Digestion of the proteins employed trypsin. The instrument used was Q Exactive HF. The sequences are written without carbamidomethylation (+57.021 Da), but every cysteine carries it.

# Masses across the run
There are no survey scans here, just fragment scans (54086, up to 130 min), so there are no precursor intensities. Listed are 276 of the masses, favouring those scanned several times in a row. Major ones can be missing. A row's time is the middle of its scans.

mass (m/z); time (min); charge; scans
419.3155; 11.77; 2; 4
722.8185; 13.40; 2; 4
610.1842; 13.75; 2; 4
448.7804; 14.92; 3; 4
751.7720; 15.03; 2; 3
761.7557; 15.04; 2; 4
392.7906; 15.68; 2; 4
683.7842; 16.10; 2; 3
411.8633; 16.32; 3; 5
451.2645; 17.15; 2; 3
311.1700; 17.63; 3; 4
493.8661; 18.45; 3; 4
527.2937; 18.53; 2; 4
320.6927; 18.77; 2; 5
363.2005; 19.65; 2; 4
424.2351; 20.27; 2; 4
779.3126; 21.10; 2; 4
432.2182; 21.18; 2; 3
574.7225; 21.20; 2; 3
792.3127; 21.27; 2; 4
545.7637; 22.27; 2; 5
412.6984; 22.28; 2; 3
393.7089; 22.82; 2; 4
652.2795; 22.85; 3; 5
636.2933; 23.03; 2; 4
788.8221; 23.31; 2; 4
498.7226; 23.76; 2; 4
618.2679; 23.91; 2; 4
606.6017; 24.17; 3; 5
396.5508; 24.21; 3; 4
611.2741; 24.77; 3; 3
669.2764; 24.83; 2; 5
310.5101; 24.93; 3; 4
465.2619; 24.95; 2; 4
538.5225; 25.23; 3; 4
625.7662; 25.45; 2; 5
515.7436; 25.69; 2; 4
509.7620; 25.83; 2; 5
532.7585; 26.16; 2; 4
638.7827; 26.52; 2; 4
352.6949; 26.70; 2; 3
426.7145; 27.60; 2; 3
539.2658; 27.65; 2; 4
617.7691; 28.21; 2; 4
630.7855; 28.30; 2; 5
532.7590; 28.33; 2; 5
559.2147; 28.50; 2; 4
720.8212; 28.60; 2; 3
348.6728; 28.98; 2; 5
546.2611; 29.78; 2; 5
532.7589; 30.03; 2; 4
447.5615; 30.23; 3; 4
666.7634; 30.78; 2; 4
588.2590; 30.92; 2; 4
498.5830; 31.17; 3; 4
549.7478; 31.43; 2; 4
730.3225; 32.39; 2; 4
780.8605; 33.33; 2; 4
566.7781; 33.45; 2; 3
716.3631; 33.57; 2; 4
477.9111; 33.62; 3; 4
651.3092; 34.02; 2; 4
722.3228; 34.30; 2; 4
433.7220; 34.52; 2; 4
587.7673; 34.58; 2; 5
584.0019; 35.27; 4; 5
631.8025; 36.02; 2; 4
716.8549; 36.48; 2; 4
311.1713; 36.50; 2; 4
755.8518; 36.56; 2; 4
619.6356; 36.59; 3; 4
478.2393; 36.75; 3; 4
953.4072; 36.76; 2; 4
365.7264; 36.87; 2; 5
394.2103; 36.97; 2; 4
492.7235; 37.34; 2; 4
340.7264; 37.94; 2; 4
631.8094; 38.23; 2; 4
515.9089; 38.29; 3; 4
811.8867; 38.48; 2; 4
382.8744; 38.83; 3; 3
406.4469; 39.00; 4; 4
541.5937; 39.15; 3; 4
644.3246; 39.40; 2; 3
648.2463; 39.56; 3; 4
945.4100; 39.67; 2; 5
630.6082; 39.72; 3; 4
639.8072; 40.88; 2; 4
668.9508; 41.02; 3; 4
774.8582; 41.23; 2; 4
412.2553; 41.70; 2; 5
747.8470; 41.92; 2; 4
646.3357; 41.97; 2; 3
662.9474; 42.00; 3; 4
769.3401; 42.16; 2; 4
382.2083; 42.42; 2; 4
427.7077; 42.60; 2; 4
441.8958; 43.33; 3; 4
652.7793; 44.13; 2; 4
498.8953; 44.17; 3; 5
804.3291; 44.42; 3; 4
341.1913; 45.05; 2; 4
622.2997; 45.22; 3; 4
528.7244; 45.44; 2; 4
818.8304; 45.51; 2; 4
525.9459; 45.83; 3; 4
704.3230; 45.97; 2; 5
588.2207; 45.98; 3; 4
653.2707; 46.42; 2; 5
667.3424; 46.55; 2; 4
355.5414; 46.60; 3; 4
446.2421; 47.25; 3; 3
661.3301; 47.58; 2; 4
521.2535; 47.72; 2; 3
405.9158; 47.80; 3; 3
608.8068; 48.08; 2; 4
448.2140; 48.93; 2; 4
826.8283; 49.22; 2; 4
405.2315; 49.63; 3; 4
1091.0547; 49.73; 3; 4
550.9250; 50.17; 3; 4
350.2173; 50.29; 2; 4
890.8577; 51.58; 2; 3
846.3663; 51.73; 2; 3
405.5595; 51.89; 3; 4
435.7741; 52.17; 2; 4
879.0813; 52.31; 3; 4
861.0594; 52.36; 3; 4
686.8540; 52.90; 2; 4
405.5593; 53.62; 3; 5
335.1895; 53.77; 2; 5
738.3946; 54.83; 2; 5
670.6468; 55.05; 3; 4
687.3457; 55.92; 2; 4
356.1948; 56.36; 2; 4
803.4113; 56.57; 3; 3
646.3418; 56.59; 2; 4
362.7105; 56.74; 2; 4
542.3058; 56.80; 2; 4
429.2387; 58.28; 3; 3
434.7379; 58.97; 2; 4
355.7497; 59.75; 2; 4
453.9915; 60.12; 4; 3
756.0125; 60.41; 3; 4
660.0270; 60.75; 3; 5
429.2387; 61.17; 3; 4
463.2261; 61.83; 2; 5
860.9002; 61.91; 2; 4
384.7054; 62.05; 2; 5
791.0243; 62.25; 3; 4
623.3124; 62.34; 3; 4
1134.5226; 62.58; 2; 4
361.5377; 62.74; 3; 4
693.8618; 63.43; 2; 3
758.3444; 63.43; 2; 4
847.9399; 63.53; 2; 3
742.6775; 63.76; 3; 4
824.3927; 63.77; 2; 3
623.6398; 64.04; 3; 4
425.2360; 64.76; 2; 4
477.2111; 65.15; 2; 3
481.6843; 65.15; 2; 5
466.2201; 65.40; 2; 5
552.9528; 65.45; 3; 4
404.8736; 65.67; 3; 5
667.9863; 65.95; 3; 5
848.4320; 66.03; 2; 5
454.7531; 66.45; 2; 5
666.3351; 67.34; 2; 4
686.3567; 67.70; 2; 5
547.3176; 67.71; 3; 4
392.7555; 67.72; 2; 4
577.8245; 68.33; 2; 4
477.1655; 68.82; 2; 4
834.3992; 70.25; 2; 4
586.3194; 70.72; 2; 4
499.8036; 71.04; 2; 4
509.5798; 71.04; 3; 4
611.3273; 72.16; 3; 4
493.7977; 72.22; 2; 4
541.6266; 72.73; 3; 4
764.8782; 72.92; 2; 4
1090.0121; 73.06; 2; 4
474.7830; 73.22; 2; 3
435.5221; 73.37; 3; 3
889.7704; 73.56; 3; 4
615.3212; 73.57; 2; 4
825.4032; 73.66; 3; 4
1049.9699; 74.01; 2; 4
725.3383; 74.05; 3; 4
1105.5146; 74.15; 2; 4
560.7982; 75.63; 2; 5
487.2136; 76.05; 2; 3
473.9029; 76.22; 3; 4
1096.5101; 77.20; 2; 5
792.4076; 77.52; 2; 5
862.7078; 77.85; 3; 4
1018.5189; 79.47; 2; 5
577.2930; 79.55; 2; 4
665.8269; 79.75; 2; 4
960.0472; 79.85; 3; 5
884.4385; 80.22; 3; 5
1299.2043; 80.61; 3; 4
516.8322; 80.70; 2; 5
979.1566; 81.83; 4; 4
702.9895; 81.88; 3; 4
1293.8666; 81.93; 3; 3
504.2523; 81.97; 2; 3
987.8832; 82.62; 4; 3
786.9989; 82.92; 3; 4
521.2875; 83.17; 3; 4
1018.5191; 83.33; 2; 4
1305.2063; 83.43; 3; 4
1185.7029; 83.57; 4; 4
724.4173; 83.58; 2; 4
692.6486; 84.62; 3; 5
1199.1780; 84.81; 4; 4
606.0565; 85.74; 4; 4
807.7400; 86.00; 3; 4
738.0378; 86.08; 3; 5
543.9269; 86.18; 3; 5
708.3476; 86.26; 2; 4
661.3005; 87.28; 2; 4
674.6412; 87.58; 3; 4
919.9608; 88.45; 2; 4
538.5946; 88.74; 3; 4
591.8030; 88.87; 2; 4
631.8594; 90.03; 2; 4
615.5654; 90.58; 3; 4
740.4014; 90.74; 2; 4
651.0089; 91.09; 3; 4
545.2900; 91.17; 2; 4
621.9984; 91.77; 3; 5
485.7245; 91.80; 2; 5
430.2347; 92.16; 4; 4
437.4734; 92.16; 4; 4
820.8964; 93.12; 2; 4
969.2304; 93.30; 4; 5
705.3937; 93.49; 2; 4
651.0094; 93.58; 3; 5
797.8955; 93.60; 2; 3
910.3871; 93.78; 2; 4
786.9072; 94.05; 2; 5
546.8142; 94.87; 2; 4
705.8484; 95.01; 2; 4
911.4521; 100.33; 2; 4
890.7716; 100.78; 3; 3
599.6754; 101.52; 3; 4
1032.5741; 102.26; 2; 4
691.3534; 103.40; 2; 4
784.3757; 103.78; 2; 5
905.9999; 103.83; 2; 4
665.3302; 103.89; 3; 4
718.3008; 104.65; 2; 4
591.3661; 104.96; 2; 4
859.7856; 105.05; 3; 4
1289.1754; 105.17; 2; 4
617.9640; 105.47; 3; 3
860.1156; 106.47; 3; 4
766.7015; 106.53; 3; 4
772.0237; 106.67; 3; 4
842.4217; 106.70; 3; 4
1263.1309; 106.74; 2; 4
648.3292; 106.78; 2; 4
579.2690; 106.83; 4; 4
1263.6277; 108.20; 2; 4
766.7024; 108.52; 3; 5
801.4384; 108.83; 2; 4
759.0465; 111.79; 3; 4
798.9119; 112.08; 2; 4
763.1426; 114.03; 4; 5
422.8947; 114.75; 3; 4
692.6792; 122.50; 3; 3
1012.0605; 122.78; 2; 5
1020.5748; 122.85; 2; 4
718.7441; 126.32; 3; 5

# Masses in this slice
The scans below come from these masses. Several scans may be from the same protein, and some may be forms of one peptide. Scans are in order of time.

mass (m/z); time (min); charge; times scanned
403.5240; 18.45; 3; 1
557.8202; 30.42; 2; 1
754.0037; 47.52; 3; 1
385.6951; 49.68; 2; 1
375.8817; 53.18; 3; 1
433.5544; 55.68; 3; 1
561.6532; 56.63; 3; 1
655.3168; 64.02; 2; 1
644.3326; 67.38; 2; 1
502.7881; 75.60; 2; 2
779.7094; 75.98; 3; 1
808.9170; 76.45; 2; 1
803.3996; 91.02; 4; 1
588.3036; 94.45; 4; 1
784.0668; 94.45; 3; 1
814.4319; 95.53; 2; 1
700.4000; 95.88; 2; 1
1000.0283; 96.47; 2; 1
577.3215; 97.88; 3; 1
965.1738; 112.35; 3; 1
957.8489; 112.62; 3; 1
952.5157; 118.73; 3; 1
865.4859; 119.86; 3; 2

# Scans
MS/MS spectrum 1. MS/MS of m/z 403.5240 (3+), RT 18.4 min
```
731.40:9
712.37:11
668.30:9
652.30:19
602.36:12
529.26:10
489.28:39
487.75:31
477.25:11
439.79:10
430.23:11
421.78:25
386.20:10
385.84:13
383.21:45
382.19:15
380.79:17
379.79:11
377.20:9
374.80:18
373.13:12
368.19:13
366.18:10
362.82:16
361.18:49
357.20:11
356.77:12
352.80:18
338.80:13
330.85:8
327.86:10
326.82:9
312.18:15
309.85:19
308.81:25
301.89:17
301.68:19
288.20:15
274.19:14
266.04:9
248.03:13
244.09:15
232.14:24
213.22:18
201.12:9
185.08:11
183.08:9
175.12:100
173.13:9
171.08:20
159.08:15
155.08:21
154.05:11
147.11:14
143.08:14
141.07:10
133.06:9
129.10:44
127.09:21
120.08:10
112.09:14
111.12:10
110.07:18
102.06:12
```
Possible sequences:
1. SM(ox)DQEIKEGR 0.99
Explained peaks: y1 (175.12) | y2 (232.14) | y3 (361.18) | y4 (489.28) | y5 (602.36) | y5^2 (301.68) | y6 (731.40) | y7^2 (430.23) | y8^2 (487.75) | y6-18^2 (357.20) | b2-64 (171.08) | p-64^3 (382.19) | internal DQE (373.13) | immonium E (102.06) | immonium R-17 (112.09)

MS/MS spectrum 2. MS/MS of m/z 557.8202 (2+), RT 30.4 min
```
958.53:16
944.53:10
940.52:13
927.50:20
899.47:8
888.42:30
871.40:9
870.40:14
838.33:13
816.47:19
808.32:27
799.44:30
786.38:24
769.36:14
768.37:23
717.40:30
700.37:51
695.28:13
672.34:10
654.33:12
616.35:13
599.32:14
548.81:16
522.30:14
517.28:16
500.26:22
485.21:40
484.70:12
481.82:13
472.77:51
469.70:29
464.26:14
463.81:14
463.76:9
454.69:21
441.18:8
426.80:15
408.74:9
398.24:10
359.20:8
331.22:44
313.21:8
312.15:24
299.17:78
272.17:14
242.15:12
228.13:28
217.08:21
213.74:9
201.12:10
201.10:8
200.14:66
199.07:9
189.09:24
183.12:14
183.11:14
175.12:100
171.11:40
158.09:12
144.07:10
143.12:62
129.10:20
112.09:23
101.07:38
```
Possible sequences:
1. AVQVTVGERR 0.99
Explained peaks: y1 (175.12) | y2 (331.22) | y4 (517.28) | y5 (616.35) | y6 (717.40) | y6^2 (359.20) | y7 (816.47) | y7^2 (408.74) | y8 (944.53) | y8^2 (472.77) | y9^2 (522.30) | b2 (171.11) | b3 (299.17) | b4 (398.24) | b9 (940.52) | y1-17 (158.09) | y2-18 (313.21) | y4-17 (500.26) | y5-17 (599.32) | y6-17 (700.37) | y7-17 (799.44) | y8-17 (927.50) | y8-18^2 (463.76) | y8-17^2 (464.26) | a2 (143.12) | p-18^2 (548.81) | internal VT-18 (183.11) | internal VQ-28 (200.14) | internal VT (201.12) | internal VQ (228.13) | immonium Q (101.07) | immonium R-17 (112.09)

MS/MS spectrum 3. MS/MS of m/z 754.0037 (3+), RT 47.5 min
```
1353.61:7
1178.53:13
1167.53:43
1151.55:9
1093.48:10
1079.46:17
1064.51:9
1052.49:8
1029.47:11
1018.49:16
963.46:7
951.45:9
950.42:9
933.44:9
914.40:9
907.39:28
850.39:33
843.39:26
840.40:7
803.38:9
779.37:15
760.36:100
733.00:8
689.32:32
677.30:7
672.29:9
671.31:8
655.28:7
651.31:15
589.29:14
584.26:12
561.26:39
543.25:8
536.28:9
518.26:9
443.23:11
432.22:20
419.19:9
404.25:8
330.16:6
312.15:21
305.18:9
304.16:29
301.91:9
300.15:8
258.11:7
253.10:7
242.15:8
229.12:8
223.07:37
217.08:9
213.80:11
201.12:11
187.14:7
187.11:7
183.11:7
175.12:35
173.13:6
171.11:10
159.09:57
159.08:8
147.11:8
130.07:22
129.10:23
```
Possible sequences:
1. LGEVHDGAATTDWM(ox)AQEQER 0.75
Explained peaks: y1 (175.12) | y2 (304.16) | y3 (432.22) | y4 (561.26) | y5 (689.32) | y6 (760.36) | y7 (907.39) | y8 (1093.48) | y10^2 (655.28) | b2 (171.11) | b3 (300.15) | b5 (536.28) | b6 (651.31) | b8 (779.37) | b10 (951.45) | b11 (1052.49) | b12 (1167.53) | b12^2 (584.26) | b13 (1353.61) | b13^2 (677.30) | y4-18 (543.25) | y5-18 (671.31) | y5-17 (672.29) | y7-64 (843.39) | y8-64 (1029.47) | b10-18 (933.44) | internal EV-28 (201.12) | internal TD (217.08) | internal EV (229.12) | internal QE (258.11) | immonium W (159.09)

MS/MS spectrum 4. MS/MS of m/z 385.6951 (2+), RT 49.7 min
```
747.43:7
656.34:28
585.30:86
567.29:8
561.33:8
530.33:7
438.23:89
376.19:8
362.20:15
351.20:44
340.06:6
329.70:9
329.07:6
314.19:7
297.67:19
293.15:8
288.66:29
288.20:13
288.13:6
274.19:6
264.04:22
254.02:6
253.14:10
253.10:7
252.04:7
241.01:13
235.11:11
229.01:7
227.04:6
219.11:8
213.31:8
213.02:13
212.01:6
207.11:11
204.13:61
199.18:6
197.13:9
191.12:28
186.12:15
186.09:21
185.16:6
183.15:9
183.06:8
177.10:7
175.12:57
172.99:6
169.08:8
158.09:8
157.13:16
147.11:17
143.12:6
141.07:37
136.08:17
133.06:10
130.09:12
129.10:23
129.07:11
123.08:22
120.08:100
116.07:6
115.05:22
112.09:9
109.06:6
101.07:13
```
Possible sequences:
1. GGAFSFGK 0.95
Explained peaks: y1 (147.11) | y2 (204.13) | y3 (351.20) | y4 (438.23) | y5 (585.30) | y5^2 (293.15) | y6 (656.34) | b2 (115.05) | b3 (186.09) | y1-18 (129.10) | y1-17 (130.09) | y2-18 (186.12) | y5-18 (567.29) | a3 (158.09) | internal GA-28 (101.07) | internal GA (129.07) | internal AF-28 (191.12) | internal FS-28 (207.11) | internal AF (219.11) | internal FS (235.11) | immonium F (120.08)

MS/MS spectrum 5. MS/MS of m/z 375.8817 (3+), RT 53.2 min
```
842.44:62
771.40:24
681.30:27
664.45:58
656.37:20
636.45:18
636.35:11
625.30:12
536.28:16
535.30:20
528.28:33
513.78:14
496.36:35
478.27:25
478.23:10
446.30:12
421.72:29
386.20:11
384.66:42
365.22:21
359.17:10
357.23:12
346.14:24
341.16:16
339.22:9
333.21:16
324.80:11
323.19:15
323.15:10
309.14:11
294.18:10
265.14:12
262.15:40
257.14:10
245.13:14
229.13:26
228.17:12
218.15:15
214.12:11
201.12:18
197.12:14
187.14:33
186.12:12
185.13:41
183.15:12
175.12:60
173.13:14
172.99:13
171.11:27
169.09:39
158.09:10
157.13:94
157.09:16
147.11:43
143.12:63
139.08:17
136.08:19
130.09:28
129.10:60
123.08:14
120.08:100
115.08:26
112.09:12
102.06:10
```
Possible sequences:
1. VALADKYFAK 0.99
Explained peaks: y1 (147.11) | y2 (218.15) | y3 (365.22) | y4 (528.28) | y5 (656.37) | y6 (771.40) | y6^2 (386.20) | y7 (842.44) | y7^2 (421.72) | y8^2 (478.27) | y9^2 (513.78) | b2 (171.11) | y1-18 (129.10) | y1-17 (130.09) | y2-17 (201.12) | a2 (143.12) | internal ADKY (478.23) | immonium F (120.08) | immonium Y (136.08)

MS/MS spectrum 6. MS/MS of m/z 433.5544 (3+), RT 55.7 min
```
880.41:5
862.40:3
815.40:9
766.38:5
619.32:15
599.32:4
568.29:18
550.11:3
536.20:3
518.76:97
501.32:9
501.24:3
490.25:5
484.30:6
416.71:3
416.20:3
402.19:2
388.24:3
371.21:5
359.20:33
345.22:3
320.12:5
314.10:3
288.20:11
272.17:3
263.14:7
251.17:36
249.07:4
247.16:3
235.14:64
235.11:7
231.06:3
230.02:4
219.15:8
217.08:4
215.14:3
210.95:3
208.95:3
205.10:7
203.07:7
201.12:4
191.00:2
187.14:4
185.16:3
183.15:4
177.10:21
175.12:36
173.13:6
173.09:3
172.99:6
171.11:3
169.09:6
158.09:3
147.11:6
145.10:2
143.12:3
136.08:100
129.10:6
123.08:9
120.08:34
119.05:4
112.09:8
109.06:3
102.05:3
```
Possible sequences:
1. YVGFDTDIGRR 0.99
Explained peaks: y1 (175.12) | y3 (388.24) | y4 (501.32) | y4^2 (251.17) | y6^2 (359.20) | y7^2 (416.71) | y8^2 (490.25) | y9^2 (518.76) | y10^2 (568.29) | b2 (263.14) | y1-17 (158.09) | y3-17 (371.21) | y4-17 (484.30) | y5-17 (599.32) | y7-17 (815.40) | a2 (235.14) | internal IG-28 (143.12) | internal IG (171.11) | internal GF-28 (177.10) | internal GF (205.10) | internal DT (217.08) | internal GFD (320.12) | immonium R-17 (112.09) | immonium F (120.08) | immonium Y (136.08)

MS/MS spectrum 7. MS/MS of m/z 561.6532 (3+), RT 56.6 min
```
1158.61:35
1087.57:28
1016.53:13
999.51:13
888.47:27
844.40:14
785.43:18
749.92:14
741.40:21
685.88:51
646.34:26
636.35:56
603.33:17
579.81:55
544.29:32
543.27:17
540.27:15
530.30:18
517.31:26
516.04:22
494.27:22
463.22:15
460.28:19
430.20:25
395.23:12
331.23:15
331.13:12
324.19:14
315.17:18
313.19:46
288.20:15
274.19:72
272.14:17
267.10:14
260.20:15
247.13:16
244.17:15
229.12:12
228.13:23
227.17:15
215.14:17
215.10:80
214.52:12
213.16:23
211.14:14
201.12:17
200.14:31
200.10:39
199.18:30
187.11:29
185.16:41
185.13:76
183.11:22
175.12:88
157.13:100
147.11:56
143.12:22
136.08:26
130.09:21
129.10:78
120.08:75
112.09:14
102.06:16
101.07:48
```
Possible sequences:
1. LAQVLAAQNKADEALK 0.99
Explained peaks: y1 (147.11) | y2 (260.20) | y3 (331.23) | y4 (460.28) | y6 (646.34) | y8 (888.47) | y9 (1016.53) | y10 (1087.57) | y10^2 (544.29) | y11 (1158.61) | y11^2 (579.81) | y12^2 (636.35) | y13^2 (685.88) | y14^2 (749.92) | y15^2 (785.43) | b2 (185.13) | b3 (313.19) | y1-18 (129.10) | y1-17 (130.09) | y9-17 (999.51) | y14-17^2 (741.40) | b4-17 (395.23) | b12-18^2 (603.33) | a2 (157.13) | internal VL-28 (185.16) | internal AQ (200.10) | internal KA (200.14) | internal VL (213.16) | internal QV (228.13) | immonium Q (101.07) | immonium E (102.06)

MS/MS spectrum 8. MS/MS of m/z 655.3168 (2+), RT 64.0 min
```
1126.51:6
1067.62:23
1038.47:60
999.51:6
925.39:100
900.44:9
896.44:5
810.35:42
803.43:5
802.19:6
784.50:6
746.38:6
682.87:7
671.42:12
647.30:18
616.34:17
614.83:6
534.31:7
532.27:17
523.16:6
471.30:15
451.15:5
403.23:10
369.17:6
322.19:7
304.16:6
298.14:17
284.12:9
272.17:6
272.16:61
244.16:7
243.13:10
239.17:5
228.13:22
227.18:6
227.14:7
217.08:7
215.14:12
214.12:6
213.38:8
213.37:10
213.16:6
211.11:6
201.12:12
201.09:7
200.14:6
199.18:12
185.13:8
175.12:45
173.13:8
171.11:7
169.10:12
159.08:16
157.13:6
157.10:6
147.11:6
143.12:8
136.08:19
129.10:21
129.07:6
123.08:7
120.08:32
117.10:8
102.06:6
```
Possible sequences:
1. TGLIDYDEVER 0.99
Explained peaks: y1 (175.12) | y2 (304.16) | y3 (403.23) | y4 (532.27) | y5 (647.30) | y7 (925.39) | y8 (1038.47) | b2 (159.08) | b3 (272.16) | a3 (244.16) | internal GL-28 (143.12) | internal GL (171.11) | internal LI-28 (199.18) | internal LI (227.18) | immonium E (102.06) | immonium Y (136.08)

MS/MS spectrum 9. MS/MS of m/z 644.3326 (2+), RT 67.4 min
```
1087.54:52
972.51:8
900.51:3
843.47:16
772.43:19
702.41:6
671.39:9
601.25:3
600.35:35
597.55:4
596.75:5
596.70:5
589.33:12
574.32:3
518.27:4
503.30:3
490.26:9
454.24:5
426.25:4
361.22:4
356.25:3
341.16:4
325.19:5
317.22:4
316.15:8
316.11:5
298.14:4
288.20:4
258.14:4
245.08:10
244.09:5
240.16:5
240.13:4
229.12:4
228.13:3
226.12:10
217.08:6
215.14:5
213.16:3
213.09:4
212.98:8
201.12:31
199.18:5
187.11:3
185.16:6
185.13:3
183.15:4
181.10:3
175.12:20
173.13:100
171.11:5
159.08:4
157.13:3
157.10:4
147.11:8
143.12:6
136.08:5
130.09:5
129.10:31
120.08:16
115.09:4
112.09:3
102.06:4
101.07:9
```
Possible sequences:
1. TVDEATAPWGIK 0.99
Explained peaks: y1 (147.11) | y3 (317.22) | y4 (503.30) | y5 (600.35) | y6 (671.39) | y7 (772.43) | y8 (843.47) | y9 (972.51) | y10 (1087.54) | b2 (201.12) | b3 (316.15) | y1-18 (129.10) | y1-17 (130.09) | b3-18 (298.14) | a2 (173.13) | internal GI-28 (143.12) | internal GI (171.11) | internal DE-28 (217.08) | internal DE (245.08) | internal DEA (316.11) | internal PWG (341.16) | internal PWGI (454.24) | immonium E (102.06)

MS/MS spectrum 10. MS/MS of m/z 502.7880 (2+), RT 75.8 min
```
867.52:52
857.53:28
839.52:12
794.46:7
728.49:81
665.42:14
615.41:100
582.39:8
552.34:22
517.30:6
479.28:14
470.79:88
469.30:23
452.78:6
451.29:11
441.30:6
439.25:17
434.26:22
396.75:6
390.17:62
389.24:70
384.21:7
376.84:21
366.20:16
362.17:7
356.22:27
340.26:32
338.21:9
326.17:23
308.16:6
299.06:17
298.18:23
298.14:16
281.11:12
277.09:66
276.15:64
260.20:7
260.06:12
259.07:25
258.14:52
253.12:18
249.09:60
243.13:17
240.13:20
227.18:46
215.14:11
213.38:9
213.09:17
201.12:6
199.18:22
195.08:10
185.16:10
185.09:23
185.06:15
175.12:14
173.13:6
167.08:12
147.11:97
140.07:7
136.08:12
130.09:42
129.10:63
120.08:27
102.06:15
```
Possible sequences:
1. M(ox)Q(deam)LILLEK 0.70
2. M(ox)Q(deam)IILLEK 0.25
Mass alone cannot separate the I and L versions.
Explained peaks for the leading candidate: y1 (147.11) | y2 (276.15) | y3 (389.24) | y5 (615.41) | y6 (728.49) | y7 (857.53) | b2 (277.09) | b3 (390.17) | y1-18 (129.10) | y1-17 (130.09) | y2-18 (258.14) | y7-18 (839.52) | b2-64 (213.09) | b2-18 (259.07) | b2-17 (260.06) | b3-64 (326.17) | b4-64 (439.25) | b5-64 (552.34) | b6-64 (665.42) | b7-64 (794.46) | a2 (249.09) | a3 (362.17) | p-64^2 (470.79) | internal LI-28 (199.18) | internal Q(deam)L-28 (215.14) | internal LI (227.18) | internal Q(deam)L (243.13) | internal LIL (340.26) | internal Q(deam)LI (356.22) | internal Q(deam)LIL (469.30) | immonium E (102.06)

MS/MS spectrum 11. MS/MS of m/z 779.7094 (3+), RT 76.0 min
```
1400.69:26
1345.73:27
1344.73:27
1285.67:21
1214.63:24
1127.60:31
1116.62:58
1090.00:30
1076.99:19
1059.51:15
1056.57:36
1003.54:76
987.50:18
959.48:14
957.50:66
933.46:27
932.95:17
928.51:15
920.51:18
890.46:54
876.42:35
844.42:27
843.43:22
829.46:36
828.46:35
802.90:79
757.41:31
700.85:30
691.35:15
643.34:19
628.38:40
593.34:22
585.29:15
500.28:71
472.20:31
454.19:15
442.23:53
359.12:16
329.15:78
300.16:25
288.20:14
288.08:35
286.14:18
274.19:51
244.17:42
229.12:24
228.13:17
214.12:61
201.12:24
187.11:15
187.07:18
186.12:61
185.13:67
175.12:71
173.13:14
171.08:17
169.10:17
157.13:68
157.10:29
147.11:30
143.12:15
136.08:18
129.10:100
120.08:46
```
Possible sequences:
1. IADGDLM(ox)GFDASAVEAEKPEVR as its M+1 isotope 0.99
Explained peaks: y1 (175.12) | y2 (274.19) | y4 (500.28) | y5 (628.38) | y6 (757.41) | y7 (828.46) | y8 (957.50) | y9 (1056.57) | y10 (1127.60) | y11 (1214.63) | y12 (1285.67) | y12^2 (643.34) | y13 (1400.69) | y13^2 (700.85) | y15^2 (802.90) | y16^2 (876.42) | y17^2 (932.95) | b2 (185.13) | b3 (300.16) | b5 (472.20) | b6 (585.29) | y16-64^2 (844.42) | b5-18 (454.19) | a2 (157.13) | internal AD (187.07) | internal DL-28 (201.12) | internal DL (229.12) | internal GDL (286.14) | internal DGD (288.08) | internal ADGD (359.12) | immonium F (120.08) | y7 M+1 (829.46) | y17^2 M+1 (933.46)

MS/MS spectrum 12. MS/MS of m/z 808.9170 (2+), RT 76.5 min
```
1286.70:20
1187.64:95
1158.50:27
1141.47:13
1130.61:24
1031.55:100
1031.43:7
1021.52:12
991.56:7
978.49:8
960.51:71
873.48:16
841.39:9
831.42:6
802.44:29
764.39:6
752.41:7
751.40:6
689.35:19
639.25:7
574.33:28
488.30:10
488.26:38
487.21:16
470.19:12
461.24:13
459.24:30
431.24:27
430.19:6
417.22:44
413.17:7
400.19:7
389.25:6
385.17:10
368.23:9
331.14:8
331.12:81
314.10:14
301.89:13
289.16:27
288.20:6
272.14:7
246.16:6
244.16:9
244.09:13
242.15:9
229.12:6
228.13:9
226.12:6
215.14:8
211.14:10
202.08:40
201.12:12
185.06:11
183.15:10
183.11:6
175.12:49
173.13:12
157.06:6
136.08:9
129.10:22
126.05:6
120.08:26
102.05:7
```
Possible sequences:
1. SNEVGVASALDLSQAR 0.99
Explained peaks: y1 (175.12) | y2 (246.16) | y4 (461.24) | y5 (574.33) | y6 (689.35) | y7 (802.44) | y8 (873.48) | y9 (960.51) | y10 (1031.55) | y11 (1130.61) | y12 (1187.64) | y13 (1286.70) | b2 (202.08) | b3 (331.12) | b4 (430.19) | b5 (487.21) | b2-17 (185.06) | b3-17 (314.10) | b4-17 (413.17) | b5-17 (470.19) | internal LS-28 (173.13) | internal LS-18 (183.11) | internal LS (201.12) | internal GVA (228.13) | internal EV (229.12) | internal NE (244.09) | immonium E (102.05)

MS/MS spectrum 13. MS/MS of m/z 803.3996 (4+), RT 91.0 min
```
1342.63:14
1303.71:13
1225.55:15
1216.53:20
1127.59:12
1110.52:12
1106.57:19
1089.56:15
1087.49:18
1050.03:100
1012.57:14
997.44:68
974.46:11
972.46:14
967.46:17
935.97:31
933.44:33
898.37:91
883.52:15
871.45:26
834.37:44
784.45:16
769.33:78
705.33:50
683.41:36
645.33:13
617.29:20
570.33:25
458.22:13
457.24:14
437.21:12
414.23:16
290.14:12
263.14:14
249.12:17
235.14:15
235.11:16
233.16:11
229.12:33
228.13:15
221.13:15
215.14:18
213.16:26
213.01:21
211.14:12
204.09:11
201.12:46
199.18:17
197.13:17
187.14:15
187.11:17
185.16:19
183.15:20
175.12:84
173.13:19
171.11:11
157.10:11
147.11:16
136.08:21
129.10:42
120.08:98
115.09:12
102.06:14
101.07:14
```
Possible sequences:
1. VGKEGVITVEEGKSLDNELDVVEGM(ox)QFDR as its M+2 isotope 0.90
Explained peaks: y1 (175.12) | y2 (290.14) | y3 (437.21) | y6 (769.33) | y7 (898.37) | y8 (997.44) | b2 (157.10) | b4 (414.23) | b6 (570.33) | b7 (683.41) | b8 (784.45) | b9 (883.52) | b10 (1012.57) | b21^2 (1106.57) | y6-64 (705.33) | y7-64 (834.37) | y8-64 (933.44) | a2 (129.10) | immonium Q (101.07) | immonium E (102.06) | immonium F (120.08)

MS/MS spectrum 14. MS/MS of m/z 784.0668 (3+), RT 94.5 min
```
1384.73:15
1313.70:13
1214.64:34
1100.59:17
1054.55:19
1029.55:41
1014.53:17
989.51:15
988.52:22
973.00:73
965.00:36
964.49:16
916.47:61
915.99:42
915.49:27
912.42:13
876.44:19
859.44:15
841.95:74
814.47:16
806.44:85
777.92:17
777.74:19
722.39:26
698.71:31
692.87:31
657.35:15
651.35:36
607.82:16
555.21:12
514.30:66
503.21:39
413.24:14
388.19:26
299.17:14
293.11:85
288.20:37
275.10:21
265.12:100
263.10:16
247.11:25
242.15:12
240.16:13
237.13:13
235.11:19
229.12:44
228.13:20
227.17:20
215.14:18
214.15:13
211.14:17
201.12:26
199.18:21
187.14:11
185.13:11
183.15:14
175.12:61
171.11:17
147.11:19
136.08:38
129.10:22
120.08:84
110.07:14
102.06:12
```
Possible sequences:
1. EYIDFAGGIAVNALGHAHPELR 0.99
Explained peaks: y1 (175.12) | y2 (288.20) | y4 (514.30) | y5 (651.35) | y6 (722.39) | y7 (859.44) | y8 (916.47) | y9 (1029.55) | y10 (1100.59) | y11 (1214.64) | y11^2 (607.82) | y12 (1313.70) | y12^2 (657.35) | y13 (1384.73) | y13^2 (692.87) | y15^2 (777.92) | y16^2 (806.44) | y17^2 (841.95) | y18^2 (915.49) | y19^2 (973.00) | b2 (293.11) | y19-17^2 (964.49) | b2-18 (275.10) | b3-18 (388.19) | b4-18 (503.21) | a1 (102.06) | a2 (265.12) | internal GI (171.11) | internal IA (185.13) | internal ID-28 (201.12) | internal GGI (228.13) | internal ID (229.12) | internal DF-28 (235.11) | internal GIA (242.15) | internal DF (263.10) | internal NAL (299.17) | immonium H (110.07) | immonium F (120.08) | immonium Y (136.08) | y18^2 M+1 (915.99)

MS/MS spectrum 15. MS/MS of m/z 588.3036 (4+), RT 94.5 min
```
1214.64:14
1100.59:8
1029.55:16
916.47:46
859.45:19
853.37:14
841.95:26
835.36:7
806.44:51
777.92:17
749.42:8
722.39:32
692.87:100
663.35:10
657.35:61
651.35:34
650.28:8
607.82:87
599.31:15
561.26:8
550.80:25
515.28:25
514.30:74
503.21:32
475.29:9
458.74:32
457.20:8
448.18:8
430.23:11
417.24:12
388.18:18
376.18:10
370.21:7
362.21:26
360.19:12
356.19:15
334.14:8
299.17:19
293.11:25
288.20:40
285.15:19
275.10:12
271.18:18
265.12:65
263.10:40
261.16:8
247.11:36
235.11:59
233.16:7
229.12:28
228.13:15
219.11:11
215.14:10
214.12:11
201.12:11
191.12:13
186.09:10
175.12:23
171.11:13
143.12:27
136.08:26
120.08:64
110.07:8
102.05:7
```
Same neutral mass as scan 14, at another charge and at about the same time. Shared peaks include scan 14's y10, y11, y11^2, y12^2, y13^2, y15^2, y16^2 and y17^2.
Possible sequences:
1. EYIDFAGGIAVNALGHAHPELR 0.99
Explained peaks: y1 (175.12) | y2 (288.20) | y3 (417.24) | y4 (514.30) | y5 (651.35) | y6 (722.39) | y7 (859.45) | y7^2 (430.23) | y8 (916.47) | y8^2 (458.74) | y9 (1029.55) | y9^2 (515.28) | y10 (1100.59) | y10^2 (550.80) | y11 (1214.64) | y11^2 (607.82) | y12^2 (657.35) | y13^2 (692.87) | y14^2 (749.42) | y15^2 (777.92) | y16^2 (806.44) | y17^2 (841.95) | b2 (293.11) | b8 (853.37) | y2-17 (271.18) | y11-17^2 (599.31) | b2-18 (275.10) | b3-18 (388.18) | b4-18 (503.21) | b5-18 (650.28) | b8-18 (835.36) | a1 (102.05) | a2 (265.12) | internal GI-28 (143.12) | internal GI (171.11) | internal NA (186.09) | internal FA-28 (191.12) | internal ID-28 (201.12) | internal VN (214.12) | internal FA (219.11) | internal GGI (228.13) | internal ID (229.12) | internal DF-28 (235.11) | internal DF (263.10) | internal AVN (285.15) | internal NAL (299.17) | internal DFA (334.14) | internal AVNA (356.19) | internal IDF (376.18) | immonium H (110.07) | immonium F (120.08) | immonium Y (136.08)

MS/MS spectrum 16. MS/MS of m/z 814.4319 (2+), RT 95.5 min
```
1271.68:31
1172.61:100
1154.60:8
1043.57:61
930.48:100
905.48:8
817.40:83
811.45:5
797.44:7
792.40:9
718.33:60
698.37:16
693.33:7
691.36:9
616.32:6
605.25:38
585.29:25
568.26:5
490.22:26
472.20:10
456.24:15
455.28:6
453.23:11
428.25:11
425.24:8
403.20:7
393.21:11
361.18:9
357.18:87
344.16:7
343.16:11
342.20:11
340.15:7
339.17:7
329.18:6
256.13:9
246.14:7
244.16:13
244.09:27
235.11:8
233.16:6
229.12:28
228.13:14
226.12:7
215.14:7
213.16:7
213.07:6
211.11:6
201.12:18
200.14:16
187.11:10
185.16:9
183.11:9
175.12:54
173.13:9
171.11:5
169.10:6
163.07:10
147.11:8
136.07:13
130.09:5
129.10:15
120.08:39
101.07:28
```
Possible sequences:
1. LDQVEILVLDEADR 0.99
Explained peaks: y1 (175.12) | y3 (361.18) | y4 (490.22) | y5 (605.25) | y6 (718.33) | y7 (817.40) | y8 (930.48) | y9 (1043.57) | y10 (1172.61) | y11 (1271.68) | b2 (229.12) | b3 (357.18) | b4 (456.24) | b5 (585.29) | b6 (698.37) | b7 (811.45) | y3-17 (344.16) | y10-18 (1154.60) | y12-18^2 (691.36) | b2-18 (211.11) | b3-18 (339.17) | b3-17 (340.15) | b5-17 (568.26) | a2 (201.12) | a3 (329.18) | a4 (428.25) | internal LV-28 (185.16) | internal QV-28 (200.14) | internal LV (213.16) | internal QV (228.13) | internal DQ (244.09) | internal VEI (342.20) | internal DQV (343.16) | internal VEIL (455.28) | internal DQVE (472.20) | immonium Q (101.07)

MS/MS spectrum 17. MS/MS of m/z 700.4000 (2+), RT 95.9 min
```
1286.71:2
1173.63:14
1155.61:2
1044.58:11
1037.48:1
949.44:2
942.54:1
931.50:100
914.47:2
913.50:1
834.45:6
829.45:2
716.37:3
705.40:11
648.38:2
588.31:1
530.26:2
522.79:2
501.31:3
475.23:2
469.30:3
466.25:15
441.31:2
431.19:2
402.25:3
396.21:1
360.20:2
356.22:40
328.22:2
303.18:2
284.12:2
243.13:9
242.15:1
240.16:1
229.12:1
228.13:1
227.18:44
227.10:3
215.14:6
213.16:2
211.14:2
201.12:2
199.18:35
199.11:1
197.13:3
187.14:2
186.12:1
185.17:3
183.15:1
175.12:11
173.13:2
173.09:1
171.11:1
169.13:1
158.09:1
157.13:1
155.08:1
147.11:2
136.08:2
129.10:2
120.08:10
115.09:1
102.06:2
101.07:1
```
Possible sequences: no reliable match

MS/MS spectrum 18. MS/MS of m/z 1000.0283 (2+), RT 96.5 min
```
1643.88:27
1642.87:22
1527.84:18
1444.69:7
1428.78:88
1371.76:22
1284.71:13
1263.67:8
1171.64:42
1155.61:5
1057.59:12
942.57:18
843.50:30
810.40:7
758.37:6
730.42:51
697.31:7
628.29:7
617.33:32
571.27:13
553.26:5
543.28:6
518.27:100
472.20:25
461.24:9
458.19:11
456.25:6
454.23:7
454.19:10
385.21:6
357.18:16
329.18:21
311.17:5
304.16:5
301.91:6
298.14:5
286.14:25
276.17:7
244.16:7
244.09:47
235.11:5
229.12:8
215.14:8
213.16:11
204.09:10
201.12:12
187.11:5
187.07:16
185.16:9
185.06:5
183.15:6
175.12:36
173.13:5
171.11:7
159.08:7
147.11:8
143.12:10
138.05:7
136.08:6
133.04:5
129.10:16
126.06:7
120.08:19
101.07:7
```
Possible sequences:
1. DAGIDVGSINDVILVGGQTR 0.99
Explained peaks: y1 (175.12) | y2 (276.17) | y4 (461.24) | y5 (518.27) | y6 (617.33) | y7 (730.42) | y8 (843.50) | y9 (942.57) | y10 (1057.59) | y11 (1171.64) | y12 (1284.71) | y13 (1371.76) | y14 (1428.78) | y15 (1527.84) | y16 (1642.87) | b2 (187.07) | b3 (244.09) | b4 (357.18) | b5 (472.20) | b6 (571.27) | b7 (628.29) | b5-18 (454.19) | b6-18 (553.26) | b8-18 (697.31) | b9-18 (810.40) | a2 (159.08) | a4 (329.18) | a6 (543.28) | internal GI-28 (143.12) | internal GI (171.11) | internal SI-28 (173.13) | internal VI-28 (185.16) | internal SI (201.12) | internal VI (213.16) | internal ID (229.12) | internal GID (286.14) | internal GIDV (385.21) | immonium Q (101.07) | y16 M+1 (1643.88)

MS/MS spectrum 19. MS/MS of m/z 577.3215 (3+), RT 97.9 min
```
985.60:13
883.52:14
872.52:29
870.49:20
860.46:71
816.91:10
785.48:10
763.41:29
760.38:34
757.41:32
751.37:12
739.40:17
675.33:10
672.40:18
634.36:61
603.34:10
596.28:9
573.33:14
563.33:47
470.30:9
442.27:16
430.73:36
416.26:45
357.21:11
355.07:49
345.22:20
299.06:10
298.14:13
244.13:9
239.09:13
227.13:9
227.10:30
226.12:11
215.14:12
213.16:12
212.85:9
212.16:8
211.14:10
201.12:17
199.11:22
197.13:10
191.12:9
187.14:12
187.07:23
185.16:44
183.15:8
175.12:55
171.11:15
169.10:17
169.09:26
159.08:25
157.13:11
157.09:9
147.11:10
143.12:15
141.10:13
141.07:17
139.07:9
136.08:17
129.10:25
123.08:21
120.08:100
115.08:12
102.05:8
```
Possible sequences:
1. GETLDKLLPEAFAVAR 0.99
Explained peaks: y1 (175.12) | y3 (345.22) | y4 (416.26) | y5 (563.33) | y6 (634.36) | y7 (763.41) | y8 (860.46) | y8^2 (430.73) | b2 (187.07) | b7 (757.41) | b8 (870.49) | b7-18 (739.40) | a2 (159.08) | internal AV-28 (143.12) | internal AV (171.11) | internal LP-28 (183.15) | internal TL-28 (187.14) | internal TL-18 (197.13) | internal PE-28 (199.11) | internal LP (211.14) | internal TL (215.14) | internal PE (227.10) | internal DK (244.13) | internal PEA (298.14) | internal LDK (357.21) | internal LDKL (470.30) | immonium E (102.05) | immonium F (120.08)

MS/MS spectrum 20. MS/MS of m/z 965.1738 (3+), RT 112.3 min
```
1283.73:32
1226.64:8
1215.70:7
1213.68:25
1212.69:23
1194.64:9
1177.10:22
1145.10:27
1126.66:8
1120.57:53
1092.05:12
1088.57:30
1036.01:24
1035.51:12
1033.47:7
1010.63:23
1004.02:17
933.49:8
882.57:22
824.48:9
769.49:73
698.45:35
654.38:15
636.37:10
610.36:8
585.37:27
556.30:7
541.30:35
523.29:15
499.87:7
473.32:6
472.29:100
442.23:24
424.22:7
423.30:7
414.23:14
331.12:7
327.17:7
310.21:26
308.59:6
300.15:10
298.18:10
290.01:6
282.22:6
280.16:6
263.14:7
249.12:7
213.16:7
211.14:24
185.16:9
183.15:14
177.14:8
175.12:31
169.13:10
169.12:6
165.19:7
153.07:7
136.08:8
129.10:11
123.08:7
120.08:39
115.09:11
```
Possible sequences:
1. SGSPLVIGLGM(ox)GENFIASDQLALLPVTR + a sodium ion in place of a proton (+21.982 Da) (site open) 0.90
Explained peaks: y1 (175.12) | y4 (472.29) | y5 (585.37) | y6 (698.45) | y7 (769.49) | y8 (882.57) | y9 (1010.63) | y11 (1212.69) | y12 (1283.73) | y17^2 (933.49) | y19^2 (1035.51) | y20^2 (1092.05) | y21^2 (1120.57) | y22^2 (1177.10) | y23^2 (1226.64) | b5 (442.23) | b6 (541.30) | b7 (654.38) | b9 (824.48) | y21-64^2 (1088.57) | y22-64^2 (1145.10) | y23-64^2 (1194.64) | b5-18 (424.22) | b6-18 (523.29) | b7-18 (636.37) | a5 (414.23) | internal PL-28 (183.15) | internal LV-28 (185.16) | internal PL (211.14) | internal LV (213.16) | internal SPL-18 (280.16) | internal SPL (298.18) | internal PLV (310.21) | internal SDQ (331.12) | internal PLVI (423.30) | immonium F (120.08) | y19^2 M+1 (1036.01) | y11 M+1 (1213.68)

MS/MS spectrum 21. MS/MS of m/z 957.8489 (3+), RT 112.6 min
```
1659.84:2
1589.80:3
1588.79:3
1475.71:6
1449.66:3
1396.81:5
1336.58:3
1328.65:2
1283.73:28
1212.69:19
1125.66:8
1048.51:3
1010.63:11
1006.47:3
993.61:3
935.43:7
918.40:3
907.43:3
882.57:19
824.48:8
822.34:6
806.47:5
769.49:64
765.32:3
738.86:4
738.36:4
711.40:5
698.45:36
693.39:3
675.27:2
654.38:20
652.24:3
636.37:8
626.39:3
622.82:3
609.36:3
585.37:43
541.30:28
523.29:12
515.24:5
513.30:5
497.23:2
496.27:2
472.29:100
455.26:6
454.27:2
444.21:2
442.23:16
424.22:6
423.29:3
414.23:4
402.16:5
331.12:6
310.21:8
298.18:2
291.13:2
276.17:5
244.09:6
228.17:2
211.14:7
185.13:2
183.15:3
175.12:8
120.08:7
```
Relative to scan 20, this peptide measures about 21.97 Da lighter. Recurring here: that scan's y4, y5, y6, y7, y8, y9, y11 and y12.
Possible sequences:
1. SGSPLVIGLGM(ox)GENFIASDQLALLPVTR 0.99
Explained peaks: y1 (175.12) | y2 (276.17) | y4 (472.29) | y5 (585.37) | y6 (698.45) | y7 (769.49) | y8 (882.57) | y9 (1010.63) | y10 (1125.66) | y11 (1212.69) | y12 (1283.73) | y13 (1396.81) | b5 (442.23) | b6 (541.30) | b7 (654.38) | b8 (711.40) | b9 (824.48) | b14 (1328.65) | b15 (1475.71) | b16 (1588.79) | b17 (1659.84) | y4-17 (455.26) | y9-17 (993.61) | b5-18 (424.22) | b6-18 (523.29) | b7-18 (636.37) | b8-18 (693.39) | b9-18 (806.47) | a5 (414.23) | a6 (513.30) | a7 (626.39) | internal PL-28 (183.15) | internal IA (185.13) | internal PL (211.14) | internal EN (244.09) | internal SPL (298.18) | internal PLV (310.21) | internal SDQ (331.12) | internal ASDQ (402.16) | internal PLVI (423.29) | internal SDQL (444.21) | immonium F (120.08) | b16 M+1 (1589.80)

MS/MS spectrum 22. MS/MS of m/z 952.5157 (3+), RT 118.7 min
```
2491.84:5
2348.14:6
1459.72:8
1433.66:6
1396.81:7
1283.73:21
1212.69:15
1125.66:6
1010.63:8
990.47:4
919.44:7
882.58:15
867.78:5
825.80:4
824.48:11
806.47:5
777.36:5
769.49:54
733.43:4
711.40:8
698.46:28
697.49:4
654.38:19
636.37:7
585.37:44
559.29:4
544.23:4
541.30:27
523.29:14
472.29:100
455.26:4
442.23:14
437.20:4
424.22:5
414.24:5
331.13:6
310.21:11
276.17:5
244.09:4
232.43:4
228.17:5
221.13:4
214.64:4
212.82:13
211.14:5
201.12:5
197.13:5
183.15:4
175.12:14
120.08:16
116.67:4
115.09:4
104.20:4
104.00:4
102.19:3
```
Relative to scan 21, this peptide measures about 16.00 Da lighter. Recurring here: that scan's y6, y7, y8, y9, y10, y11, y12 and y13. Shifted by that mass: scan 21's b15 to 1459.72.
Possible sequences:
1. SGSPLVIGLGMGENFIASDQLALLPVTR 0.99
Explained peaks: y1 (175.12) | y2 (276.17) | y4 (472.29) | y5 (585.37) | y6 (698.46) | y7 (769.49) | y8 (882.58) | y9 (1010.63) | y10 (1125.66) | y11 (1212.69) | y12 (1283.73) | y13 (1396.81) | b5 (442.23) | b6 (541.30) | b7 (654.38) | b8 (711.40) | b9 (824.48) | b15 (1459.72) | y4-17 (455.26) | b5-18 (424.22) | b6-18 (523.29) | b7-18 (636.37) | b9-18 (806.47) | a5 (414.24) | internal PL-28 (183.15) | internal PV (197.13) | internal VT (201.12) | internal PL (211.14) | internal EN (244.09) | internal PLV (310.21) | internal SDQ (331.13) | immonium F (120.08)

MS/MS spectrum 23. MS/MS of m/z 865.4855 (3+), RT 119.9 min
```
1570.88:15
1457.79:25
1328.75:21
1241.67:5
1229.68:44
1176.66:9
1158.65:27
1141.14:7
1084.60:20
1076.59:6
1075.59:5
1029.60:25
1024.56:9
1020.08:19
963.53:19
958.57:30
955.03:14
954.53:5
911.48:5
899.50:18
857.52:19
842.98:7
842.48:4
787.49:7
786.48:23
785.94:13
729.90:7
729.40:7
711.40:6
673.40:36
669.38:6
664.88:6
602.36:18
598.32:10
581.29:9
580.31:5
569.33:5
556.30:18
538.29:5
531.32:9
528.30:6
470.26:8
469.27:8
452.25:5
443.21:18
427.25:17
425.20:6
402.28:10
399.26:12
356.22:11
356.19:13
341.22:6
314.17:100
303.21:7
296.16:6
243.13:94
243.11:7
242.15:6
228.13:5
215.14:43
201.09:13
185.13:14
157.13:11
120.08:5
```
Possible sequences:
1. IEALELQNLLEVAEATAIAAEVRK 0.99
Explained peaks: y2 (303.21) | y3 (402.28) | y4 (531.32) | y5 (602.36) | y6 (673.40) | y7 (786.48) | y8 (857.52) | y9 (958.57) | y10 (1029.60) | y11 (1158.65) | y12 (1229.68) | y13 (1328.75) | y13^2 (664.88) | y14 (1457.79) | y14^2 (729.40) | y15 (1570.88) | y15^2 (785.94) | y16^2 (842.48) | y17^2 (899.50) | y18^2 (963.53) | y19^2 (1020.08) | y20^2 (1084.60) | y21^2 (1141.14) | y22^2 (1176.66) | b2 (243.13) | b3 (314.17) | b4 (427.25) | b5 (556.30) | b6 (669.38) | b8 (911.48) | b9 (1024.56) | y18-18^2 (954.53) | y18-17^2 (955.03) | y20-18^2 (1075.59) | b3-18 (296.16) | b5-18 (538.29) | a2 (215.14) | a4 (399.26) | a5 (528.30) | internal AL-28 (157.13) | internal AL (185.13) | internal EA (201.09) | internal NL (228.13) | internal LQ (242.15) | internal QN (243.11) | internal NLL (341.22) | internal LQN (356.19) | internal LEL (356.22) | internal EALE (443.21) | internal LQNL (469.27) | internal NLLE (470.26) | y14^2 M+1 (729.90) | y16^2 M+1 (842.98)

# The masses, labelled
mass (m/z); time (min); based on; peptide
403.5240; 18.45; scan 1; SM(ox)DQEIKEGR
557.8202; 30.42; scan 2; AVQVTVGERR
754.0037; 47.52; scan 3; LGEVHDGAATTDWM(ox)AQEQER (uncertain)
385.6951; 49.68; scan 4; GGAFSFGK
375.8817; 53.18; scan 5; VALADKYFAK
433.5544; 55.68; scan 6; YVGFDTDIGRR
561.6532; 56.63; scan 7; LAQVLAAQNKADEALK
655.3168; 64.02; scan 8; TGLIDYDEVER
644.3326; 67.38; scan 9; TVDEATAPWGIK
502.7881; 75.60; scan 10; M(ox)Q(deam)LILLEK (I or L uncertain)
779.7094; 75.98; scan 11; IADGDLM(ox)GFDASAVEAEKPEVR as its M+1 isotope
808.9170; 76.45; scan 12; SNEVGVASALDLSQAR
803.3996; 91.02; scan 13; VGKEGVITVEEGKSLDNELDVVEGM(ox)QFDR as its M+2 isotope
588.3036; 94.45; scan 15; EYIDFAGGIAVNALGHAHPELR
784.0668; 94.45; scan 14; EYIDFAGGIAVNALGHAHPELR
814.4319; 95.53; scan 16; LDQVEILVLDEADR
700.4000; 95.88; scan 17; unlabelled
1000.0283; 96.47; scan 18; DAGIDVGSINDVILVGGQTR
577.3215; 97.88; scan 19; GETLDKLLPEAFAVAR
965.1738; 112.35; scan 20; SGSPLVIGLGM(ox)GENFIASDQLALLPVTR + a sodium ion in place of a proton (+21.982 Da) (site open)
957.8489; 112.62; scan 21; SGSPLVIGLGM(ox)GENFIASDQLALLPVTR
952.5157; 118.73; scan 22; SGSPLVIGLGMGENFIASDQLALLPVTR
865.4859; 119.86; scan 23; IEALELQNLLEVAEATAIAAEVRK